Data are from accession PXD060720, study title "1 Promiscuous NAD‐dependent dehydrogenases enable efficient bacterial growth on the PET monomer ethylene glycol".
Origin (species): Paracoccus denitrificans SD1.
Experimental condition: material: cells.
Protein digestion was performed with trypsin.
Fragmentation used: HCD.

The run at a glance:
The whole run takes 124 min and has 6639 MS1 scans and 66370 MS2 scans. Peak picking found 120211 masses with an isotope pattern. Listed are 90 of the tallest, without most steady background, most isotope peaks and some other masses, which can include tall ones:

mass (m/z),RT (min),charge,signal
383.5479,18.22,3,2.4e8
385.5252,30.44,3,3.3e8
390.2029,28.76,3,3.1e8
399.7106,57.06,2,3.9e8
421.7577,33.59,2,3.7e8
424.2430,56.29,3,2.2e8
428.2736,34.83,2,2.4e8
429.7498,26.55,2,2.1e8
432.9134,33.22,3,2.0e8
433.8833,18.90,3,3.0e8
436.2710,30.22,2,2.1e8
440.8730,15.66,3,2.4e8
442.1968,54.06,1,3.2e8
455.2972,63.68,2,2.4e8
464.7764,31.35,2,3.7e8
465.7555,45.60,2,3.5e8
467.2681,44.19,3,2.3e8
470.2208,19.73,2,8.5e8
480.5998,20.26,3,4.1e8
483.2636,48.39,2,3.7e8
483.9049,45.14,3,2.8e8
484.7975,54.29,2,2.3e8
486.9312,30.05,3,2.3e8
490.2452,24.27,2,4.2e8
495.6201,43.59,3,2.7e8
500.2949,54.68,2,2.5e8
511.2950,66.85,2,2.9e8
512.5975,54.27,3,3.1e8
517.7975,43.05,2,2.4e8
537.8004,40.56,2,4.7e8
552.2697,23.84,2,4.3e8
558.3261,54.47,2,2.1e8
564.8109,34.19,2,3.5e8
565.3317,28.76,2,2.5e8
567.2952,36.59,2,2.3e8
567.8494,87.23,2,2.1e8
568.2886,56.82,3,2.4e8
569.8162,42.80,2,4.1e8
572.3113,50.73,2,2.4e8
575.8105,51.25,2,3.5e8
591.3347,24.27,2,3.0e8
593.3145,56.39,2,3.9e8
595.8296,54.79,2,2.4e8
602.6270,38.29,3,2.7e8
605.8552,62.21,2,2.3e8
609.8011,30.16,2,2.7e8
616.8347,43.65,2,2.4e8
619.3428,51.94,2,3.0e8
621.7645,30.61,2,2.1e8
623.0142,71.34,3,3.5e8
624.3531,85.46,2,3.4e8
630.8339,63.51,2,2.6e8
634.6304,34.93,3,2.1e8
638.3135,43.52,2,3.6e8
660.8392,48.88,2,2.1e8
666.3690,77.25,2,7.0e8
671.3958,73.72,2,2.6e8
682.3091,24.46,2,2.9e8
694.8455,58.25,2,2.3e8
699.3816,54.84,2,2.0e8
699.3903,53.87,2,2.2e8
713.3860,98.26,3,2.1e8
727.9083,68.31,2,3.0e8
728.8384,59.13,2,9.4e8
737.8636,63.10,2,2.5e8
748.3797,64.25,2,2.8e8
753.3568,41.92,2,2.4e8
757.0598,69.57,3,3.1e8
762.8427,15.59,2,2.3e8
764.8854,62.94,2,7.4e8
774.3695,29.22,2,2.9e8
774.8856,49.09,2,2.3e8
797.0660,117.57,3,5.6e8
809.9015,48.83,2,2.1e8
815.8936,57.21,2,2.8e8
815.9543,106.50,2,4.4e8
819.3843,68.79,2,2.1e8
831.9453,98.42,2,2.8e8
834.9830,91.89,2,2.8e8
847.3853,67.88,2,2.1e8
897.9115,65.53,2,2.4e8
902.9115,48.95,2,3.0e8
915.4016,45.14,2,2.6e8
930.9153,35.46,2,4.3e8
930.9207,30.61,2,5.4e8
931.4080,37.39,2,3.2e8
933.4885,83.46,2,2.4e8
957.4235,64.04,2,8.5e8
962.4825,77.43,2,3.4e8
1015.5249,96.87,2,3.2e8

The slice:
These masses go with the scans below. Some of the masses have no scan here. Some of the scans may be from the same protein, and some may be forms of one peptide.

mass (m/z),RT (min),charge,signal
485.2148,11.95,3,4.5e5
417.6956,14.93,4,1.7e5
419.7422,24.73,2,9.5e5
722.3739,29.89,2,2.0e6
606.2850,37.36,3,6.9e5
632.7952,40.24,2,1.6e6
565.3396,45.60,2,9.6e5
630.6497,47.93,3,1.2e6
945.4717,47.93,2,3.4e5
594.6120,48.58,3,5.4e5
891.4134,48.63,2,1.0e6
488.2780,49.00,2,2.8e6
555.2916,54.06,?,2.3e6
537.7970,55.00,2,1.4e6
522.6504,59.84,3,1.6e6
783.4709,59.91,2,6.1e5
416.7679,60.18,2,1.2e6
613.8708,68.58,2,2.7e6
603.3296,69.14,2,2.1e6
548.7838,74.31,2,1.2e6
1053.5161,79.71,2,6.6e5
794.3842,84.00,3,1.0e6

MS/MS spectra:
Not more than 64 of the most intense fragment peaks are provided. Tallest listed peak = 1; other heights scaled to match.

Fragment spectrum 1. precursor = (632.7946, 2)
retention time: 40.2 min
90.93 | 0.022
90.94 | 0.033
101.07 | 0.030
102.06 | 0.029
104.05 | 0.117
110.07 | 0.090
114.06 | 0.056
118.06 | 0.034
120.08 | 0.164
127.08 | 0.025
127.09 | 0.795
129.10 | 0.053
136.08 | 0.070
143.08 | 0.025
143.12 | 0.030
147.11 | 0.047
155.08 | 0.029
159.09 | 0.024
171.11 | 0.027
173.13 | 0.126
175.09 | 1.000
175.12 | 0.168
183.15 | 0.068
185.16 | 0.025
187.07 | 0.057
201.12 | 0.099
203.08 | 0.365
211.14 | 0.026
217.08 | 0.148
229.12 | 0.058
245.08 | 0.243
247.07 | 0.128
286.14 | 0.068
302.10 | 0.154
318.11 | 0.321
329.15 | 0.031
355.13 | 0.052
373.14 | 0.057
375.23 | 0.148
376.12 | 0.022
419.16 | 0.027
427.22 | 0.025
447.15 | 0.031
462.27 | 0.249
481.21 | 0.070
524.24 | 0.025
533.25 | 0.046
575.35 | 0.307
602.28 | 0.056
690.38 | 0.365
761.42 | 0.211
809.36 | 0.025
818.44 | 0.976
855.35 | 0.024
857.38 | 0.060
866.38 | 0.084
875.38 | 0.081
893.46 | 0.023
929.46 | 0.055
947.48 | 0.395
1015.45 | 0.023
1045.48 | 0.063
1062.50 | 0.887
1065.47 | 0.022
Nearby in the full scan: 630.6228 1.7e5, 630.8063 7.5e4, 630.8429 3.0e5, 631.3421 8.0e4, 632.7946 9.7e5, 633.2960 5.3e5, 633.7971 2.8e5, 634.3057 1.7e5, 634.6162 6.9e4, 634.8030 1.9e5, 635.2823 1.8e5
Peaks accounted for: 175.12 = y1+ | 375.23 = y3+ | 462.27 = y4+ | 575.35 = y5+ | 690.38 = y6+ | 761.42 = y7+ | 818.44 = y8+ | 947.48 = y9+ | 1062.50 = y10+ | 203.08 = b2+ | 318.11 = b3+ | 447.15 = b4+ | 929.46 = y9-H2O+ | 1045.48 = y10-NH3+ | 175.09 = a2+ | 419.16 = a4+ | 173.13 = LS-CO internal | 187.07 = EG internal | 201.12 = LS internal | 217.08 = DE-CO internal | 229.12 = DL internal | 245.08 = DE internal | 247.07 = MD internal | 302.10 = DEG internal | 373.14 = DEGA internal | 376.12 = MDE internal | 102.06 = immonium E | 104.05 = immonium M
Match: AMDEGADLSSLR
ID confidence: 0.99
Source protein: AMP-dependent synthetase and ligase (Pden_5094, A1BCB0)

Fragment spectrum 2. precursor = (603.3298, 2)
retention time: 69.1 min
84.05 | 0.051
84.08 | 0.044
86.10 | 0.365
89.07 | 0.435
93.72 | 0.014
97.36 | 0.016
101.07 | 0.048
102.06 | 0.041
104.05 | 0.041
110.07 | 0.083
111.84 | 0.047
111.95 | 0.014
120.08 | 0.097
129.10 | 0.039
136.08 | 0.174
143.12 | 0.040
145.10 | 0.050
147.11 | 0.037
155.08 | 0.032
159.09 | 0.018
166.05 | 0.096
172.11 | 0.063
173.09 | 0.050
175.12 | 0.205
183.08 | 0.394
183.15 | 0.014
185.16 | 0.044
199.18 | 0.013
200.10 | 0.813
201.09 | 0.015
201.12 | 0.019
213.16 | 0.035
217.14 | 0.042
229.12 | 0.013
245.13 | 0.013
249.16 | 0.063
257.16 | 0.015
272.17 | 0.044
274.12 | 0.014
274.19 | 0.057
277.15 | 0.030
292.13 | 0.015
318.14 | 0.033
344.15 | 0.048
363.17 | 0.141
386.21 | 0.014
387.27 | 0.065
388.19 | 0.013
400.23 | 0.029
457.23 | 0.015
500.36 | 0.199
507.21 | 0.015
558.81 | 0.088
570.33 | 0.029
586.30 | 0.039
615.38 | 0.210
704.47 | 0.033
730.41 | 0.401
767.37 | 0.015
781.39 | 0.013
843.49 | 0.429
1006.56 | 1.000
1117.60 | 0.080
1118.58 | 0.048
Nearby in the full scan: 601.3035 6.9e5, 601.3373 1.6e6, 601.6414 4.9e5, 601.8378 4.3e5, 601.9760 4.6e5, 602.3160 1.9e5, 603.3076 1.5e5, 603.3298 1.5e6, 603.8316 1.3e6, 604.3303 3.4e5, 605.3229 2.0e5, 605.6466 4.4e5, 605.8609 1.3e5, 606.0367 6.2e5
Peaks accounted for: 175.12 = y1+ | 274.19 = y2+ | 387.27 = y3+ | 500.36 = y4+ | 615.38 = y5+ | 730.41 = y6+ | 843.49 = y7+ | 1006.56 = y8+ | 200.10 = b2+ | 363.17 = b3+ | 257.16 = y2-NH3+ | 1117.60 = y9-NH3+ | 558.81 = y9-H2O++ | 183.08 = b2-NH3+ | 172.11 = a2+ | 185.16 = LV-CO internal | 201.12 = LD-CO internal | 213.16 = LV internal | 229.12 = LD internal | 249.16 = YL-CO internal | 277.15 = YL internal | 292.13 = QY internal | 344.15 = LDD internal | 507.21 = YLDD internal | 84.05 = immonium Q-NH3 | 86.10 = immonium L/I | 101.07 = immonium Q | 136.08 = immonium Y
Match: AQYLDDLLVR
ID confidence: 0.99
Source protein: Uncharacterized protein (Pden_3128, A1B6R5)

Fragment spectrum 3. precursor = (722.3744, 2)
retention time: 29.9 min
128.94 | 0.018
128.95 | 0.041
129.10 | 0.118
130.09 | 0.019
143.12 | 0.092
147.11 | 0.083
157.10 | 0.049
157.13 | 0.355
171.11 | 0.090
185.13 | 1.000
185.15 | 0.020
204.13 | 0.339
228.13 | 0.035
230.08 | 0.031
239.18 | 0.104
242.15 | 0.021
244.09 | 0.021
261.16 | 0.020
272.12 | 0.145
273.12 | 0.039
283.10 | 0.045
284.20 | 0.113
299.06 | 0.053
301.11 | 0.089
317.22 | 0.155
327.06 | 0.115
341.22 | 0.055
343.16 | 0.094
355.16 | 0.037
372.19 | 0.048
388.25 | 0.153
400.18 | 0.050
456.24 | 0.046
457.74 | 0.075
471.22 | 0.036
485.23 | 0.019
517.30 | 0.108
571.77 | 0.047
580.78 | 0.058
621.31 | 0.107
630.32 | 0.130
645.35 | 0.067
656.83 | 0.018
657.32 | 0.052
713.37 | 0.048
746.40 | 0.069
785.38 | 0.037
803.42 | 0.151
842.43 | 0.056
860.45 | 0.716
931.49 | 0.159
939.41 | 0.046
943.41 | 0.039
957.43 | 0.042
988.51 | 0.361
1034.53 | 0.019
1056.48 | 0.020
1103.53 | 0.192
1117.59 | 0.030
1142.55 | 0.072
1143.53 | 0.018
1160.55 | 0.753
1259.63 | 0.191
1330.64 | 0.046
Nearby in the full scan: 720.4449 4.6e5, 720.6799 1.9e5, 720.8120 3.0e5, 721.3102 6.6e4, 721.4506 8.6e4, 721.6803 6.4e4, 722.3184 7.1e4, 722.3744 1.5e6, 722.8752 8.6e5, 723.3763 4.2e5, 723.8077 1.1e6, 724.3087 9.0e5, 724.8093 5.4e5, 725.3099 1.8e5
Peaks accounted for: 147.11 = y1+ | 204.13 = y2+ | 317.22 = y3+ | 388.25 = y4+ | 517.30 = y5+ | 645.35 = y6+ | 746.40 = y7+ | 803.42 = y8+ | 860.45 = y9+ | 931.49 = y10+ | 988.51 = y11+ | 1103.53 = y12+ | 1160.55 = y13+ | 580.78 = y13++ | 1259.63 = y14+ | 630.32 = y14++ | 185.13 = b2+ | 284.20 = b3+ | 341.22 = b4+ | 456.24 = b5+ | 129.10 = y1-H2O+ | 130.09 = y1-NH3+ | 842.43 = y9-H2O+ | 1142.55 = y13-H2O+ | 1143.53 = y13-NH3+ | 571.77 = y13-H2O++ | 621.31 = y14-H2O++ | 656.83 = y15-H2O++ | 657.32 = y15-NH3++ | 157.13 = a2+ | 713.37 = parent-H2O++ | 143.12 = AV-CO internal | 157.10 = VG internal | 171.11 = AV internal | 228.13 = AVG internal | 230.08 = GDG internal | 242.15 = ALG internal | 244.09 = DGA internal | 272.12 = VGD internal | 301.11 = GDGA internal | 343.16 = AVGD internal
Match: IAVGDGAGGTQEALGK
ID confidence: 0.99
Source protein: TRAP dicarboxylate transporter, DctP subunit (Pden_1647, A1B2K0)

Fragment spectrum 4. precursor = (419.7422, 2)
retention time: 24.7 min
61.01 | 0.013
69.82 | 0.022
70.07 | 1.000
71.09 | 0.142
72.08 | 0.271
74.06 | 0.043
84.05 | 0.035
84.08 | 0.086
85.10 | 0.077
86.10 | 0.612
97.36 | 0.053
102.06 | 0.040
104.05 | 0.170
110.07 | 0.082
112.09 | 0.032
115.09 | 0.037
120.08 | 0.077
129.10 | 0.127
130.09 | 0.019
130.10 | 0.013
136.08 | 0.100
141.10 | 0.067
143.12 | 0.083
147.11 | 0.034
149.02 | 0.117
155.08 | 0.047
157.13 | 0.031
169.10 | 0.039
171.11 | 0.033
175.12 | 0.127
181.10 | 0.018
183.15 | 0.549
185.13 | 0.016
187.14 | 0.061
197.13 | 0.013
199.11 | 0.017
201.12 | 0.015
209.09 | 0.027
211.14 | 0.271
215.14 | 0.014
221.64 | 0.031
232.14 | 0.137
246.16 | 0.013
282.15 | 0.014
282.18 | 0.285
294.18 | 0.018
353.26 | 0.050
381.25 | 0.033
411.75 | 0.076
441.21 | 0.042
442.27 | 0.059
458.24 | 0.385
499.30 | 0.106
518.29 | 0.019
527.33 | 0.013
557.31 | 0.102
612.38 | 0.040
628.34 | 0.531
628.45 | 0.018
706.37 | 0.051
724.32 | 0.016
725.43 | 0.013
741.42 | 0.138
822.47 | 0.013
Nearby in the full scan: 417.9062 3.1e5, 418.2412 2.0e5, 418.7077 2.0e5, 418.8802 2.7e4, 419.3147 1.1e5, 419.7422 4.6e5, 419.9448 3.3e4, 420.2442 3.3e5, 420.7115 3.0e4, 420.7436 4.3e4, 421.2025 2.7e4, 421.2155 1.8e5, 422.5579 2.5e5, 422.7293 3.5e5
Peaks accounted for: 175.12 = y1+ | 232.14 = y2+ | 458.24 = y4+ | 557.31 = y5+ | 628.34 = y6+ | 741.42 = y7+ | 211.14 = b2+ | 282.18 = b3+ | 381.25 = b4+ | 441.21 = y4-NH3+ | 183.15 = a2+ | 353.26 = a4+ | 143.12 = AV-CO internal | 157.13 = LA-CO internal | 171.11 = AV internal | 185.13 = LA internal | 197.13 = VP internal | 70.07 = immonium P | 72.08 = immonium V | 84.05 = immonium E-H2O | 86.10 = immonium L/I | 102.06 = immonium E | 112.09 = immonium R-NH3
Match: PLAVPEGR
ID confidence: 0.99
Source protein: ABC transporter related protein (Pden_0739, A1B007)

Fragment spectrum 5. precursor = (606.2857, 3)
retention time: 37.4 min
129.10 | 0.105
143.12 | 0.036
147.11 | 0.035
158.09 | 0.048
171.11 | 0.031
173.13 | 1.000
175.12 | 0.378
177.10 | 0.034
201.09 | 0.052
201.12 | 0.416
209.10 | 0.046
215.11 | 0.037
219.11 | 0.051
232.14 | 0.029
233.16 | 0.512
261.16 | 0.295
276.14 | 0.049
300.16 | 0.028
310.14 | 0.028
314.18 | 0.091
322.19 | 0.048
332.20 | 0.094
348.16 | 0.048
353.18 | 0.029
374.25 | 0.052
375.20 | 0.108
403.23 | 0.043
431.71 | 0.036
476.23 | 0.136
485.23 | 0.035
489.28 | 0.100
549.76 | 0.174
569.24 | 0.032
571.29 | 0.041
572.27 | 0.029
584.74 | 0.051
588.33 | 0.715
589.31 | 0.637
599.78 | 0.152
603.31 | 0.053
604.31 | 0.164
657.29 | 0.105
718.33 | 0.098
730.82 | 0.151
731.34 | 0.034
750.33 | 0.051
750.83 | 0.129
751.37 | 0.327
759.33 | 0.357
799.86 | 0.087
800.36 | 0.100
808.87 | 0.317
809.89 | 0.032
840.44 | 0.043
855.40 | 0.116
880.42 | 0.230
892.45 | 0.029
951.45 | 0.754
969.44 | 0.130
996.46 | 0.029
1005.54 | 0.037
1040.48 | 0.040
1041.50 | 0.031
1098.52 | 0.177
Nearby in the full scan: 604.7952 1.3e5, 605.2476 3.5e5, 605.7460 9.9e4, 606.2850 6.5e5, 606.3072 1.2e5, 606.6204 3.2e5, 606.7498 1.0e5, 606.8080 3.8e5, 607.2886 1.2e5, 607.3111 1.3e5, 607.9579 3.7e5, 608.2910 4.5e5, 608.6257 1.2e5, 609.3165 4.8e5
Peaks accounted for: 175.12 = y1+ | 403.23 = y3+ | 603.31 = y5+ | 718.33 = y6+ | 855.40 = y7+ | 969.44 = y8+ | 485.23 = y8++ | 1040.48 = y9+ | 599.78 = y11++ | 657.29 = y12++ | 730.82 = y13++ | 759.33 = y14++ | 808.87 = y15++ | 201.12 = b2+ | 158.09 = y1-NH3+ | 750.33 = y14-H2O++ | 799.86 = y15-H2O++ | 800.36 = y15-NH3++ | 173.13 = a2+ | 201.09 = AE internal
Match: TVVGFDGTANHDAELDR
ID confidence: 0.99
Source protein: AMP-dependent synthetase and ligase (Pden_5094, A1BCB0)

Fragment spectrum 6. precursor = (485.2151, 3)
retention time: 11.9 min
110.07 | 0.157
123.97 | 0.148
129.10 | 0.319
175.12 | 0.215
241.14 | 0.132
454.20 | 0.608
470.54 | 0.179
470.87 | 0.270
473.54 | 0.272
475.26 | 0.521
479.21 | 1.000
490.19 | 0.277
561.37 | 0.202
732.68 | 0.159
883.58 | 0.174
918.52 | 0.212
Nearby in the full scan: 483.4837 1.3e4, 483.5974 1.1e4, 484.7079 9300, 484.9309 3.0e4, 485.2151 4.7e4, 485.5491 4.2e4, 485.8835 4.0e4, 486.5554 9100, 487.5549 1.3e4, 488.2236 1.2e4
Peaks accounted for: nothing assigned
Match: none found

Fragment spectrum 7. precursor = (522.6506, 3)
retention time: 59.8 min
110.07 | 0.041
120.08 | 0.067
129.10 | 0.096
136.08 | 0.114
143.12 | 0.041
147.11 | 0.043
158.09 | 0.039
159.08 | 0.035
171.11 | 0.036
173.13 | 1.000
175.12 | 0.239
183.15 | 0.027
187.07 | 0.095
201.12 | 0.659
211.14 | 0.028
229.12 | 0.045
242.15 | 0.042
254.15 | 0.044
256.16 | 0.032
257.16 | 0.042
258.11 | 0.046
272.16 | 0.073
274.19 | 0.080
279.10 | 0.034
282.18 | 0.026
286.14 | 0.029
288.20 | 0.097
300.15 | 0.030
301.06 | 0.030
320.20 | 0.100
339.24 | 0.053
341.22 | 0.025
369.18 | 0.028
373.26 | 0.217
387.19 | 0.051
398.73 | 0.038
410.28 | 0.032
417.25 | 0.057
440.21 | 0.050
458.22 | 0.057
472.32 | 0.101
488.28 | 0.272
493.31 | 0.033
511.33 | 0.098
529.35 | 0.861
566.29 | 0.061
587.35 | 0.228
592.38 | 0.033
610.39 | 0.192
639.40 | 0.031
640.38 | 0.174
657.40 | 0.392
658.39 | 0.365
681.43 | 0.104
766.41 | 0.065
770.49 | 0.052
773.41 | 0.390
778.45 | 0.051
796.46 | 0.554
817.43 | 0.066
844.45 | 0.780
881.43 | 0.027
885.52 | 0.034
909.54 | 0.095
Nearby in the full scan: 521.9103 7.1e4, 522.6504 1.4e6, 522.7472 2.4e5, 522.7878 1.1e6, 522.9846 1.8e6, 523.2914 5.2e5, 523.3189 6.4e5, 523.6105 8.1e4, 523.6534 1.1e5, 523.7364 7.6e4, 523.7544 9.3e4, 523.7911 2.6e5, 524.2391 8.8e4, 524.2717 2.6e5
Peaks accounted for: 175.12 = y1+ | 274.19 = y2+ | 373.26 = y3+ | 472.32 = y4+ | 529.35 = y5+ | 657.40 = y6+ | 770.49 = y7+ | 885.52 = y8+ | 339.24 = b3+ | 410.28 = b4+ | 511.33 = b5+ | 256.16 = b5++ | 610.39 = b6+ | 681.43 = b7+ | 341.22 = b7++ | 796.46 = b8+ | 398.73 = b8++ | 909.54 = b9+ | 158.09 = y1-NH3+ | 257.16 = y2-NH3+ | 640.38 = y6-NH3+ | 493.31 = b5-H2O+ | 592.38 = b6-H2O+ | 778.45 = b8-H2O+ | 254.15 = ATV-H2O internal | 272.16 = ATV internal | 282.18 = PIA internal | 286.14 = VAD internal | 300.15 = ADL internal | 387.19 = TVAD internal
Match: KPIATVADLQGVVVR
ID confidence: 0.99
Source protein: TRAP dicarboxylate transporter, DctP subunit (Pden_1647, A1B2K0)

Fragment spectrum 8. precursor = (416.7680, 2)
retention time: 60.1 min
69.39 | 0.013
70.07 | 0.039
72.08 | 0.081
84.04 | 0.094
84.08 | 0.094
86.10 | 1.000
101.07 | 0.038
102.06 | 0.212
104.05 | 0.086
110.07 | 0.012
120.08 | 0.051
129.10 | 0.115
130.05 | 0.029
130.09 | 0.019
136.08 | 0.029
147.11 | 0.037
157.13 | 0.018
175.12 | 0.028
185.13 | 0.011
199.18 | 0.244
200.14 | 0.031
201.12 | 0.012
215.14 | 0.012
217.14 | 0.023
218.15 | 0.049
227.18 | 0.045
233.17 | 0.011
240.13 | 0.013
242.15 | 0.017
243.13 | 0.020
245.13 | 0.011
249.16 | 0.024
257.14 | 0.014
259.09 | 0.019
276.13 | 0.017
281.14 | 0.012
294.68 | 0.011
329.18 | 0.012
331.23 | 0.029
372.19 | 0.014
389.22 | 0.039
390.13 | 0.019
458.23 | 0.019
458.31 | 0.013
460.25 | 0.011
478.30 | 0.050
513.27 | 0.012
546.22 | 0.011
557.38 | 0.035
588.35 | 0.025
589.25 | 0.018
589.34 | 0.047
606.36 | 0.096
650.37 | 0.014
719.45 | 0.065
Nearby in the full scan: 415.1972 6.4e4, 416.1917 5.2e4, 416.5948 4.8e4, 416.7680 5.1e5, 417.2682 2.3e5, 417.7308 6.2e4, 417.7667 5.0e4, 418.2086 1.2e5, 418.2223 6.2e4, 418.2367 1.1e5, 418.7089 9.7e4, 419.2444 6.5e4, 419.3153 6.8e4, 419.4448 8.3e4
Peaks accounted for: 147.11 = y1+ | 218.15 = y2+ | 331.23 = y3+ | 478.30 = y4+ | 606.36 = y5+ | 719.45 = y6+ | 227.18 = b2+ | 129.10 = y1-H2O+ | 130.09 = y1-NH3+ | 200.14 = y2-H2O+ | 201.12 = y2-NH3+ | 199.18 = a2+ | 157.13 = LA-CO internal | 185.13 = LA internal | 242.15 = LQ internal | 276.13 = QF internal | 389.22 = LQF internal | 460.25 = QFLA internal | 84.04 = immonium Q-NH3 | 84.08 = immonium K-NH3 | 86.10 = immonium L/I | 101.07 = immonium Q | 120.08 = immonium F
Match: LLQFLAK
ID confidence: 0.99
Source protein: Uncharacterized protein (Pden_3128, A1B6R5)

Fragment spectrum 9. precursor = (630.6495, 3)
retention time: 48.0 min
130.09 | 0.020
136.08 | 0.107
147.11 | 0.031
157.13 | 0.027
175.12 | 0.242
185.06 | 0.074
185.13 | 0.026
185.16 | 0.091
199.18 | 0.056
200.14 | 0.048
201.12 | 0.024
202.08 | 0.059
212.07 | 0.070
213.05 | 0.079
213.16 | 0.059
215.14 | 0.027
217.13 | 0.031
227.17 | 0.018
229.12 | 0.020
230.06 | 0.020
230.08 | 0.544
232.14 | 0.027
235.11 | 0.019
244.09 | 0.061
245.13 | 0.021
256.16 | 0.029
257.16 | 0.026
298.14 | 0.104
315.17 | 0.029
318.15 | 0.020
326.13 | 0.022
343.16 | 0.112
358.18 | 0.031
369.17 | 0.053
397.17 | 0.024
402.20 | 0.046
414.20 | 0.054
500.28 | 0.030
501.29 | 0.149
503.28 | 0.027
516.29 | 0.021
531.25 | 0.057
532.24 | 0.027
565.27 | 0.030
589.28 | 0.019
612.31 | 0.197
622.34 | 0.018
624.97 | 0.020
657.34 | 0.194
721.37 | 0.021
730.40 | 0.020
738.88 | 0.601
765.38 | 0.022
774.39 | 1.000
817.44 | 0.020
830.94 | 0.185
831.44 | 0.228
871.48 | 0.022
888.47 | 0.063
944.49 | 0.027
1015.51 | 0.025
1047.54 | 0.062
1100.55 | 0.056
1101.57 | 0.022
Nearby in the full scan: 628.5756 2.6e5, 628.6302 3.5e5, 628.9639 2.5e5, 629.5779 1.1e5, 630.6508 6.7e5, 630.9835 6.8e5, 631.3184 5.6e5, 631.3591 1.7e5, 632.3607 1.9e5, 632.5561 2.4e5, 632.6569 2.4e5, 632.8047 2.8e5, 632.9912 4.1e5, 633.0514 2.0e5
Peaks accounted for: 175.12 = y1+ | 817.44 = y7+ | 888.47 = y8+ | 1100.55 = y10+ | 657.34 = y12++ | 738.88 = y13++ | 774.39 = y14++ | 830.94 = y15++ | 230.08 = b2+ | 343.16 = b3+ | 414.20 = b4+ | 765.38 = y14-H2O++ | 212.07 = b2-H2O+ | 213.05 = b2-NH3+ | 326.13 = b3-NH3+ | 397.17 = b4-NH3+ | 202.08 = a2+ | 315.17 = a3+ | 624.97 = parent-NH3+++ | 157.13 = IA-CO internal | 185.13 = IA internal | 199.18 = IL-CO internal | 227.17 = IL internal | 235.11 = AY internal | 136.08 = immonium Y | 831.44 = y15++ iso1
Match: DNIAYGRPDASEAEILR
ID confidence: 0.99
Source protein: ABC transporter related protein (Pden_0739, A1B007)

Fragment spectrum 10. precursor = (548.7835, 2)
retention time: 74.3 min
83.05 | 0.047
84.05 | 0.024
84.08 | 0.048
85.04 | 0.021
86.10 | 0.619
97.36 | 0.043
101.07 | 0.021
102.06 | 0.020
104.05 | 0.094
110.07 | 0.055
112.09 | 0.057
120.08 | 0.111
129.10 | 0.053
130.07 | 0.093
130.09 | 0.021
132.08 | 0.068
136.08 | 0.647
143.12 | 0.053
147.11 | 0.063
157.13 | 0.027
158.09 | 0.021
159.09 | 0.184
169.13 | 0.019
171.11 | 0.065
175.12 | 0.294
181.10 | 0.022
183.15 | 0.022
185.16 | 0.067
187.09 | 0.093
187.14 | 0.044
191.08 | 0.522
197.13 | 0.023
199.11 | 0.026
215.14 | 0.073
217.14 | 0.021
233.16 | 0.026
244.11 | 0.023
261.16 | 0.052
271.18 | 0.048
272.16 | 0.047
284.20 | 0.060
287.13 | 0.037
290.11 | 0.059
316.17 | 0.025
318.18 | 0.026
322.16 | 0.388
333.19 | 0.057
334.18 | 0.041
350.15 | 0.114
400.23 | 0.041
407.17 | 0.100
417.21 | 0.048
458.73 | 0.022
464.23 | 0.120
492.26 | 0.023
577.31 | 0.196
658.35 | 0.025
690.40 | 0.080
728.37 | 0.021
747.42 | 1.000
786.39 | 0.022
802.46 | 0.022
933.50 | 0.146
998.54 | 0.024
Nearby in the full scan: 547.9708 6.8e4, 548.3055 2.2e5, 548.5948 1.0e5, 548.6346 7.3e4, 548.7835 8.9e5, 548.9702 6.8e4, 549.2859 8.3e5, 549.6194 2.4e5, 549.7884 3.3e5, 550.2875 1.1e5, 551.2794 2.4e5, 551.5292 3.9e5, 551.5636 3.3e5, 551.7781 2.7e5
Peaks accounted for: 175.12 = y1+ | 333.19 = y3+ | 464.23 = y4+ | 577.31 = y5+ | 690.40 = y6+ | 747.42 = y7+ | 933.50 = y8+ | 350.15 = b2+ | 407.17 = b3+ | 158.09 = y1-NH3+ | 458.73 = y8-NH3++ | 322.16 = a2+ | 143.12 = GL-CO internal | 171.11 = GL internal | 244.11 = WG internal | 284.20 = GLL internal | 86.10 = immonium L/I | 104.05 = immonium M | 112.09 = immonium R-NH3 | 136.08 = immonium Y | 159.09 = immonium W
Match: YWGLLMASR
ID confidence: 0.99
Source protein: Uncharacterized protein (Pden_3128, A1B6R5)

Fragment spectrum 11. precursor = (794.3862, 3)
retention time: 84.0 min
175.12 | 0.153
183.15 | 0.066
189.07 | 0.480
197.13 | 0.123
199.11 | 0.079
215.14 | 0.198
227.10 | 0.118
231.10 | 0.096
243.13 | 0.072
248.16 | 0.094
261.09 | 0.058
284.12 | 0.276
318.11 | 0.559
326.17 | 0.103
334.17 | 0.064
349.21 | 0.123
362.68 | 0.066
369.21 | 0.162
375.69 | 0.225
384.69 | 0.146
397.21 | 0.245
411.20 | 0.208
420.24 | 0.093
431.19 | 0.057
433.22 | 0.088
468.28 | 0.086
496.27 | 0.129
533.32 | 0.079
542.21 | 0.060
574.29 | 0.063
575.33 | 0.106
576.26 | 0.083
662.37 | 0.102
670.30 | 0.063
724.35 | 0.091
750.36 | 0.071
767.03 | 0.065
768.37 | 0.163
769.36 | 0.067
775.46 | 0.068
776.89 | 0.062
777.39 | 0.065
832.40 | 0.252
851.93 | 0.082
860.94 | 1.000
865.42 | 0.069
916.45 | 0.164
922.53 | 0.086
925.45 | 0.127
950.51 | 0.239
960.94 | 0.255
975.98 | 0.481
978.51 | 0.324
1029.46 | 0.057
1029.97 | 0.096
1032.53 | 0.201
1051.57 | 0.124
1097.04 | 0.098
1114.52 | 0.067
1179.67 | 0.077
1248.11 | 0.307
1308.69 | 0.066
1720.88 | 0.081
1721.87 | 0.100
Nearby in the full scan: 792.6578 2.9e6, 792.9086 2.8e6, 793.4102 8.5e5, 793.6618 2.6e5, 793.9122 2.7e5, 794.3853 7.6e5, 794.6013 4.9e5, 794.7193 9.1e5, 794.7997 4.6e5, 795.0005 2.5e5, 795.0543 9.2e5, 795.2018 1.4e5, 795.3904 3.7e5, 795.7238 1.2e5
Peaks accounted for: 248.16 = y2+ | 349.21 = y3+ | 420.24 = y4+ | 533.32 = y5+ | 662.37 = y6+ | 775.46 = y7+ | 922.53 = y8+ | 1051.57 = y9+ | 1179.67 = y10+ | 1308.69 = y11+ | 776.89 = y13++ | 1720.88 = y15+ | 860.94 = y15++ | 925.45 = y16++ | 975.98 = y17++ | 1032.53 = y18++ | 1097.04 = y19++ | 189.07 = b2+ | 318.11 = b3+ | 431.19 = b4+ | 768.37 = y13-NH3++ | 851.93 = y15-H2O++ | 916.45 = y16-H2O++ | 197.13 = IT-H2O internal | 199.11 = EP-CO internal | 215.14 = IT internal | 227.10 = EP internal | 231.10 = TE internal | 243.13 = EI internal | 261.09 = ME internal | 284.12 = PAD internal | 542.21 = PADEE internal | 670.30 = PADEEK internal | 777.39 = y13++ iso1
Match: GMEITEPADEEKEFIELATTK
ID confidence: 0.99
Source protein: TRAP dicarboxylate transporter, DctP subunit (Pden_1647, A1B2K0)

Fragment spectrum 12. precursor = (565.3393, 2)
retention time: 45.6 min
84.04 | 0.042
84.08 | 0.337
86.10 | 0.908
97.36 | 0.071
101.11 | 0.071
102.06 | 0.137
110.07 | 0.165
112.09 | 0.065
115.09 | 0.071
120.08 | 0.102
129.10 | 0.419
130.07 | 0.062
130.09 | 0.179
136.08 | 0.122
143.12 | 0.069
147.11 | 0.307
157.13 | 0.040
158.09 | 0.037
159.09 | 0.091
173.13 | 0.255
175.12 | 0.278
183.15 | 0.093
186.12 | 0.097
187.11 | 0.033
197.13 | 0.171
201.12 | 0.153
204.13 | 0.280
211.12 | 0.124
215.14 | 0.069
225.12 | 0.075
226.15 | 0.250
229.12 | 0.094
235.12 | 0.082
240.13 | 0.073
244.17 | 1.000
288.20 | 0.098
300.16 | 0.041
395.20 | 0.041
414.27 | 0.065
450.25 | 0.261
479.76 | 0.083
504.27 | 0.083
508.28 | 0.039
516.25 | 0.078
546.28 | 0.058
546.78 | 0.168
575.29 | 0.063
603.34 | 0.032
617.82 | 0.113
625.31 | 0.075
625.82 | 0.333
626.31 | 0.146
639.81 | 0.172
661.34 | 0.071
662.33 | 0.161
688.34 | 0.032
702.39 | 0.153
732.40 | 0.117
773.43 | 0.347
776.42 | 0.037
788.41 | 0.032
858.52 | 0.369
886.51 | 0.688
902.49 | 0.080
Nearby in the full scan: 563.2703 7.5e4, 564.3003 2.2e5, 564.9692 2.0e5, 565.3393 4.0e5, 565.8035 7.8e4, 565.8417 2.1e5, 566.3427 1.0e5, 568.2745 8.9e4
Peaks accounted for: 147.11 = y1+ | 244.17 = y2+ | 702.39 = b6+ | 773.43 = b7+ | 886.51 = b8+ | 129.10 = y1-H2O+ | 130.09 = y1-NH3+ | 226.15 = y2-H2O+ | 858.52 = a8+ | 84.04 = immonium E-H2O | 84.08 = immonium K-NH3 | 86.10 = immonium L/I | 101.11 = immonium K | 102.06 = immonium E | 112.09 = immonium R-NH3 | 120.08 = immonium F
Match: RVVFAEALPK
ID confidence: 0.75
Alternatives: other [0.25]
Source protein: AMP-dependent synthetase and ligase (Pden_5094, A1BCB0), if the peptide is right

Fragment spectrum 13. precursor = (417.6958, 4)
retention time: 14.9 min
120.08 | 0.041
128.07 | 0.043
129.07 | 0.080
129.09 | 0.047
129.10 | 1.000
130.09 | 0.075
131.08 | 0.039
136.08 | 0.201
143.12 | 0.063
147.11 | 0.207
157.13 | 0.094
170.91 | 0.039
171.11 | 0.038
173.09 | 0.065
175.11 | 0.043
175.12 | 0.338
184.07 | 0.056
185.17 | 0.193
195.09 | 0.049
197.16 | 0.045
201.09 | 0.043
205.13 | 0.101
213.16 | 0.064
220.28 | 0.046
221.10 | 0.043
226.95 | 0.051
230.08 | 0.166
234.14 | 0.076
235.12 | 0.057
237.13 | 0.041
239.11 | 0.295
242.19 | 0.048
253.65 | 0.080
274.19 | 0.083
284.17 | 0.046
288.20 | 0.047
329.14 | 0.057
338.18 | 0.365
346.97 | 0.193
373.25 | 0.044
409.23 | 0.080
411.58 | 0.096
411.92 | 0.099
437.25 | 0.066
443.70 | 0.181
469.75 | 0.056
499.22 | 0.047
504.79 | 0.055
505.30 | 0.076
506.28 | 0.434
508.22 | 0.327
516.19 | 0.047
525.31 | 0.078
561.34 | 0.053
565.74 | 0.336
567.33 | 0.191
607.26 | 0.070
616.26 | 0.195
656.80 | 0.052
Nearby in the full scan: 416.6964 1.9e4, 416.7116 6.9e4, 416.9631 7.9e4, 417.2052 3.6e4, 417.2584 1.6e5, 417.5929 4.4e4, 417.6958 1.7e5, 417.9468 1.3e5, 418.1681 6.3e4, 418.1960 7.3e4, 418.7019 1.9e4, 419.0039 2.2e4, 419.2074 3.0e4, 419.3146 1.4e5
Peaks accounted for: nothing assigned
Match: none found

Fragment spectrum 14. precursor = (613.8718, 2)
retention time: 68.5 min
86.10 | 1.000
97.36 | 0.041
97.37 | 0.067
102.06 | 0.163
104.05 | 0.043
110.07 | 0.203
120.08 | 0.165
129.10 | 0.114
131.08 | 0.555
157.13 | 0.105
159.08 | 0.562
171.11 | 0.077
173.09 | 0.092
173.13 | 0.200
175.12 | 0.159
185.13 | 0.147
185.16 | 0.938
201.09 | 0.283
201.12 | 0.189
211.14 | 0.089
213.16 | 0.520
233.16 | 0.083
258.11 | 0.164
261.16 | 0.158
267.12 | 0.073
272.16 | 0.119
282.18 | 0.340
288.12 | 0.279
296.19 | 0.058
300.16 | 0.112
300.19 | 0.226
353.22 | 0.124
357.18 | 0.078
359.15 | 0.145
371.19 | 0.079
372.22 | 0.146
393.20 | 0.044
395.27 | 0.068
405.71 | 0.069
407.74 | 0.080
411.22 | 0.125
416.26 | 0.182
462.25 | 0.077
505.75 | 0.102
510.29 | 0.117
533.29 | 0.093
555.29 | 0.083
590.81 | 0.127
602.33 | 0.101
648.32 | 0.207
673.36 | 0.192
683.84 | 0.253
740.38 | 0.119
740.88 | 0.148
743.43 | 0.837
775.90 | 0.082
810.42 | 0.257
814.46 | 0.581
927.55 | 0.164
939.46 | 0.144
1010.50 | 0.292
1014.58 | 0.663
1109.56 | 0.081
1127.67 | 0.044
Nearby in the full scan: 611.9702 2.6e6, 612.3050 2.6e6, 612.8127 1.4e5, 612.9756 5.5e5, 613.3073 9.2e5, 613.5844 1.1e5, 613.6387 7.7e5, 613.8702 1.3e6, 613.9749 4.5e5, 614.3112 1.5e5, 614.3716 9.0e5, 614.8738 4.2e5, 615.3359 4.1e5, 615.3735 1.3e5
Peaks accounted for: 462.25 = y4+ | 533.29 = y5+ | 743.43 = y7+ | 372.22 = y7++ | 814.46 = y8+ | 407.74 = y8++ | 927.55 = y9+ | 1014.58 = y10+ | 1127.67 = y11+ | 213.16 = b2+ | 300.19 = b3+ | 129.10 = y1-H2O+ | 282.18 = b3-H2O+ | 395.27 = b4-H2O+ | 185.16 = a2+ | 157.13 = IA-CO internal | 173.09 = AE-CO internal | 173.13 = LS-CO internal | 185.13 = IA internal | 201.09 = AE internal | 201.12 = LS internal | 211.14 = PL internal | 272.16 = SIA internal | 300.16 = AEV internal | 353.22 = APLA internal | 411.22 = PLAE internal | 510.29 = PLAEV internal | 86.10 = immonium L/I | 102.06 = immonium E
Match: VLSIAPLAEVSK
ID confidence: 0.99
Source protein: Uncharacterized protein (Pden_3128, A1B6R5)

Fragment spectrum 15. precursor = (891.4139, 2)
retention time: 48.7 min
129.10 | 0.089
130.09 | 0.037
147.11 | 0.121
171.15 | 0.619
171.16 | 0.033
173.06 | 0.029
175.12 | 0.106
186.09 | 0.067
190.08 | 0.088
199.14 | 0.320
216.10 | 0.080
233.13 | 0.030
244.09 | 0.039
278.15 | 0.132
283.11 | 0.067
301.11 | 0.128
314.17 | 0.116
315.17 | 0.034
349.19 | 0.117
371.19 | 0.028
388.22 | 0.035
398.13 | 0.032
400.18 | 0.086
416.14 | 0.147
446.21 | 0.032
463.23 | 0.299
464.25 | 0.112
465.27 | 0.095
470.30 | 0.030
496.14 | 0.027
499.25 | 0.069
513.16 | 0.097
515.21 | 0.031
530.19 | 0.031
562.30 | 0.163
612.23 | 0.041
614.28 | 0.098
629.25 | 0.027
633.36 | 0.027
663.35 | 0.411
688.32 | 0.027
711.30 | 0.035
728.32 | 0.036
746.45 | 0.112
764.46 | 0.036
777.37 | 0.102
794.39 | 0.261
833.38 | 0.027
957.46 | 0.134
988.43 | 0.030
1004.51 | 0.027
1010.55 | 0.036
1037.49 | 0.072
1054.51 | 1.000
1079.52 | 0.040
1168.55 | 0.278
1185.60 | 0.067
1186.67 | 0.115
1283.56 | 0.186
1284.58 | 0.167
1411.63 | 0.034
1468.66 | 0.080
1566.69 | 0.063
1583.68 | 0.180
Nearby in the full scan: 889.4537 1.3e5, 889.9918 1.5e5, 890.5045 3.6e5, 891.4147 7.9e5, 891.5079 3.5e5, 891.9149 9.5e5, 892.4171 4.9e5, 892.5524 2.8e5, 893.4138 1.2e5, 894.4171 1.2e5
Peaks accounted for: 147.11 = y1+ | 278.15 = y2+ | 349.19 = y3+ | 463.23 = y4+ | 562.30 = y5+ | 663.35 = y6+ | 794.39 = y7+ | 957.46 = y8+ | 1054.51 = y9+ | 1168.55 = y10+ | 1283.56 = y11+ | 1411.63 = y12+ | 1468.66 = y13+ | 1583.68 = y14+ | 199.14 = b2+ | 314.17 = b3+ | 371.19 = b4+ | 499.25 = b5+ | 614.28 = b6+ | 728.32 = b7+ | 988.43 = b9+ | 129.10 = y1-H2O+ | 130.09 = y1-NH3+ | 446.21 = y4-NH3+ | 777.37 = y7-NH3+ | 1037.49 = y9-NH3+ | 711.30 = b7-NH3+ | 171.15 = a2+ | 173.06 = DG internal | 186.09 = GQ internal | 216.10 = QD-CO internal | 244.09 = QD internal | 301.11 = DGQ internal | 315.17 = TVN internal | 400.18 = VDGQ internal | 416.14 = DGQD internal
Match: VVDGQDNPYMTVNAMK
ID confidence: 0.99
Source protein: TRAP dicarboxylate transporter, DctP subunit (Pden_1647, A1B2K0)

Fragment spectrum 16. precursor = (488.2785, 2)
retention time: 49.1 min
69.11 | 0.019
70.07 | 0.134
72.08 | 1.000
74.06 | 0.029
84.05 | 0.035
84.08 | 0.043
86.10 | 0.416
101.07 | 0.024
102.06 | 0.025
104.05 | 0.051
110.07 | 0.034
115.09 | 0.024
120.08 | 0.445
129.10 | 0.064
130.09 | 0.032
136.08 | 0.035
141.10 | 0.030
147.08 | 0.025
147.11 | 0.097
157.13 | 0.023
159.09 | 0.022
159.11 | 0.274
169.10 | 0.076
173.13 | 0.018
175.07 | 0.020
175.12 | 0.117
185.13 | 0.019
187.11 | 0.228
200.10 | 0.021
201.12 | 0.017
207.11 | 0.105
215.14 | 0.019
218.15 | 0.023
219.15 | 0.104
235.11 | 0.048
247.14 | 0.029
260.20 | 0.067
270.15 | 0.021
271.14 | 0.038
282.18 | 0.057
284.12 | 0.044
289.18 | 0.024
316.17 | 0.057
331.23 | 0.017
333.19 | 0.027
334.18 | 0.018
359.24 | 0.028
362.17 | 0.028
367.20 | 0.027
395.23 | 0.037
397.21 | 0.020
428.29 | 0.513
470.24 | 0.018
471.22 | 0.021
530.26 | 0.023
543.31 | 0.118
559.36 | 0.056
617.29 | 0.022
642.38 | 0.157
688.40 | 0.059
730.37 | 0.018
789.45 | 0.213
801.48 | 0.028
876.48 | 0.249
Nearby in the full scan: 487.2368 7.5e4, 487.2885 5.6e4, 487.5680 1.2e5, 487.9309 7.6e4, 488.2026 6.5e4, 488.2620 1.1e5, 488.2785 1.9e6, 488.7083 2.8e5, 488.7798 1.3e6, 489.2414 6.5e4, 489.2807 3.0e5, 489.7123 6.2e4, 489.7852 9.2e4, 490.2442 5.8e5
Peaks accounted for: 147.11 = y1+ | 260.20 = y2+ | 331.23 = y3+ | 428.29 = y4+ | 543.31 = y5+ | 642.38 = y6+ | 789.45 = y7+ | 395.23 = y7++ | 876.48 = y8+ | 187.11 = b2+ | 334.18 = b3+ | 129.10 = y1-H2O+ | 130.09 = y1-NH3+ | 169.10 = b2-H2O+ | 316.17 = b3-H2O+ | 530.26 = b5-H2O+ | 159.11 = a2+ | 157.13 = AI-CO internal | 185.13 = AI internal | 207.11 = SF-CO internal | 219.15 = FV-CO internal | 235.11 = SF internal | 247.14 = FV internal | 282.18 = PAI internal | 284.12 = DPA internal | 362.17 = FVD internal | 397.21 = DPAI internal | 70.07 = immonium P | 72.08 = immonium V | 84.08 = immonium K-NH3 | 86.10 = immonium L/I | 120.08 = immonium F
Match: VSFVDPAIK
ID confidence: 0.99
Source protein: Uncharacterized protein (Pden_3128, A1B6R5)
Looks chimeric with: SSLESLALR [z=2] - 175.07 = b2+ | 175.12 = y1+ | 359.24 = y3+ | 559.36 = y5+ | 688.40 = y6+ | 801.48 = y7+

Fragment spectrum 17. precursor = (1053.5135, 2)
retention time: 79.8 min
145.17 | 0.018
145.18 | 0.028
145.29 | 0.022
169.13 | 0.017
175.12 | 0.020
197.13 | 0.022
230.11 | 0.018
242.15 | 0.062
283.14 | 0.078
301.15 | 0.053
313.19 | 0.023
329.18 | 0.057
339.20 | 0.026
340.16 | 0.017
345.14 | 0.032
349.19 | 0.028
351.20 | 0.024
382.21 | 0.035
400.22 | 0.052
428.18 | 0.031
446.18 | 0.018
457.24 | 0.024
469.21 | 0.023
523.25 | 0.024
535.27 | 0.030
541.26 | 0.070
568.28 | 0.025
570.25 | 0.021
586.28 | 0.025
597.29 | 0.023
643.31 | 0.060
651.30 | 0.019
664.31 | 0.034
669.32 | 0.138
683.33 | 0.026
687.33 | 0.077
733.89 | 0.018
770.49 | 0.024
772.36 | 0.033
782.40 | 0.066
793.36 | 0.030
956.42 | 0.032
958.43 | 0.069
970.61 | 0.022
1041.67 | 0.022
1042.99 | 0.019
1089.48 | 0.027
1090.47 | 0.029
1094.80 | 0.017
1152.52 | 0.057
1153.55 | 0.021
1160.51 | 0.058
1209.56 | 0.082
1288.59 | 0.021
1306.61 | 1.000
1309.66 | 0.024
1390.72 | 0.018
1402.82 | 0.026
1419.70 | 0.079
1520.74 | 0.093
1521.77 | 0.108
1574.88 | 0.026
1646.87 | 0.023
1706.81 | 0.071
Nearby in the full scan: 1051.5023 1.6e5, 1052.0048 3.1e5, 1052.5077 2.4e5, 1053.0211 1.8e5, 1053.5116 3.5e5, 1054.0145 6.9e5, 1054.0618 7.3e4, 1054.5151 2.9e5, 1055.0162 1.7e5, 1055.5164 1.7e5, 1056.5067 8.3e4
Peaks accounted for: 349.19 = y3+ | 535.27 = y4+ | 664.31 = y5+ | 793.36 = y6+ | 956.42 = y7+ | 1209.56 = y10+ | 1306.61 = y11+ | 1419.70 = y12+ | 1520.74 = y13+ | 1706.81 = y15+ | 242.15 = b3+ | 329.18 = b4+ | 400.22 = b5+ | 457.24 = b6+ | 586.28 = b7+ | 687.33 = b8+ | 1288.59 = y11-H2O+ | 382.21 = b5-H2O+ | 568.28 = b7-H2O+ | 669.32 = b8-H2O+ | 782.40 = b9-H2O+ | 169.13 = PV-CO internal | 197.13 = PV internal | 345.14 = SAGE internal | 351.20 = PGPV internal | 643.31 = PGPVYE internal
Match: AAVSAGETLPGPVYEEWMAK
ID confidence: 0.99
Source protein: AMP-dependent synthetase and ligase (Pden_5094, A1BCB0)

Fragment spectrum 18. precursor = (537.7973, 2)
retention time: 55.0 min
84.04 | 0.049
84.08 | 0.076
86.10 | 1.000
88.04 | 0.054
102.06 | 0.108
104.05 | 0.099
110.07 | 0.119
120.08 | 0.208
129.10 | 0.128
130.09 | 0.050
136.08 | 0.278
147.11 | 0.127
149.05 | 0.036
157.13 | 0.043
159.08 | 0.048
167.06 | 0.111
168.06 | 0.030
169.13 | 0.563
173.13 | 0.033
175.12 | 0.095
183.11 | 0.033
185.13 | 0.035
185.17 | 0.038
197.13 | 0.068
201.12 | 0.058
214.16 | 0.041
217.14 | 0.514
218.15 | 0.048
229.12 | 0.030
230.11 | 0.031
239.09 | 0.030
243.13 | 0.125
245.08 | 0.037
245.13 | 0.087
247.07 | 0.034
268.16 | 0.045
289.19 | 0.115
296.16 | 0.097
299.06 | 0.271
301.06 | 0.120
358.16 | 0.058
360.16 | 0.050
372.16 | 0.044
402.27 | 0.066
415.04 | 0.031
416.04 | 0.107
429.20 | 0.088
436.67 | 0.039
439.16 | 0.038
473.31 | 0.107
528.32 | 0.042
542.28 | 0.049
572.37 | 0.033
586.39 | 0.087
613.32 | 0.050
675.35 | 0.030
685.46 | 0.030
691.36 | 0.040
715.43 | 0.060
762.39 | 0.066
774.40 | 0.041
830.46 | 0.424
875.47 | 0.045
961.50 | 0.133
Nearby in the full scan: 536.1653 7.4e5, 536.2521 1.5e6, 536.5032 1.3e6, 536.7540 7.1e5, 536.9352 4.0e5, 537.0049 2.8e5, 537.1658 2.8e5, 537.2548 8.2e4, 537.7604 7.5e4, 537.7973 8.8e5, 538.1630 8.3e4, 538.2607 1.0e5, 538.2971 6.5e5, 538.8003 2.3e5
Peaks accounted for: 147.11 = y1+ | 218.15 = y2+ | 289.19 = y3+ | 402.27 = y4+ | 473.31 = y5+ | 586.39 = y6+ | 715.43 = y7+ | 830.46 = y8+ | 961.50 = y9+ | 245.13 = b2+ | 360.16 = b3+ | 129.10 = y1-H2O+ | 130.09 = y1-NH3+ | 201.12 = y2-NH3+ | 217.14 = a2+ | 157.13 = LA-CO internal | 185.13 = LA internal | 243.13 = EL internal | 245.08 = DE internal | 247.07 = MD internal | 358.16 = DEL internal | 429.20 = DELA internal | 84.04 = immonium E-H2O | 84.08 = immonium K-NH3 | 86.10 = immonium L/I | 88.04 = immonium D | 102.06 = immonium E | 104.05 = immonium M
Match: LMDELALAAK
ID confidence: 0.99
Source protein: AMP-dependent synthetase and ligase (Pden_5094, A1BCB0)

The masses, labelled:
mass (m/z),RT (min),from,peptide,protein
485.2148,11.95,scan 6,unlabelled,-
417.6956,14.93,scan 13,unlabelled,-
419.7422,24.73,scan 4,PLAVPEGR,ABC transporter related protein (A1B007)
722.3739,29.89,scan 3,IAVGDGAGGTQEALGK,"TRAP dicarboxylate transporter, DctP subunit (A1B2K0)"
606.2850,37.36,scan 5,TVVGFDGTANHDAELDR,AMP-dependent synthetase and ligase (A1BCB0)
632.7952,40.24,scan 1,AMDEGADLSSLR,AMP-dependent synthetase and ligase (A1BCB0)
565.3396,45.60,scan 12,RVVFAEALPK (uncertain),"AMP-dependent synthetase and ligase (A1BCB0), if the peptide is right"
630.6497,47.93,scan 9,DNIAYGRPDASEAEILR,ABC transporter related protein (A1B007)
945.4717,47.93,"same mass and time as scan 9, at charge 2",DNIAYGRPDASEAEILR,ABC transporter related protein (A1B007)
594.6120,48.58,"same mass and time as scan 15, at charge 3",VVDGQDNPYMTVNAMK,"TRAP dicarboxylate transporter, DctP subunit (A1B2K0)"
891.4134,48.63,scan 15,VVDGQDNPYMTVNAMK,"TRAP dicarboxylate transporter, DctP subunit (A1B2K0)"
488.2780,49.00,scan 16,VSFVDPAIK,Uncharacterized protein (A1B6R5)
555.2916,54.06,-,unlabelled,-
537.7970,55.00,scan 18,LMDELALAAK,AMP-dependent synthetase and ligase (A1BCB0)
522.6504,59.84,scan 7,KPIATVADLQGVVVR,"TRAP dicarboxylate transporter, DctP subunit (A1B2K0)"
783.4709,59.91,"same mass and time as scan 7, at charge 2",KPIATVADLQGVVVR,"TRAP dicarboxylate transporter, DctP subunit (A1B2K0)"
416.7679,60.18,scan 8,LLQFLAK,Uncharacterized protein (A1B6R5)
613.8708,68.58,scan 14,VLSIAPLAEVSK,Uncharacterized protein (A1B6R5)
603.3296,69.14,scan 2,AQYLDDLLVR,Uncharacterized protein (A1B6R5)
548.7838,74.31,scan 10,YWGLLMASR,Uncharacterized protein (A1B6R5)
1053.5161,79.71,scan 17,AAVSAGETLPGPVYEEWMAK,AMP-dependent synthetase and ligase (A1BCB0)
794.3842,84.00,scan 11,GMEITEPADEEKEFIELATTK,"TRAP dicarboxylate transporter, DctP subunit (A1B2K0)"

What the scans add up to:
- Scans 1, 5, 17 and 18: 4 peptides of AMP-dependent synthetase and ligase (Pden_5094, A1BCB0). These scans cover residues 151-160, 167-183 and 307-338 of its 546 residues. Scan 12 may belong here too.
- Scans 2, 8, 10, 14 and 16: 5 peptides of Uncharacterized protein (Pden_3128, A1B6R5). These scans cover residues 31-37, 170-181, 206-214, 255-264 and 360-368 of its 413 residues.
- Scans 3, 7, 11 and 15: 4 peptides of TRAP dicarboxylate transporter, DctP subunit (Pden_1647, A1B2K0). These scans cover residues 31-46, 157-171, 205-220 and 288-308 of its 336 residues.
- Scans 4 and 9: 2 peptides of ABC transporter related protein (Pden_0739, A1B007). These scans cover residues 353-360 and 458-474 of its 613 residues.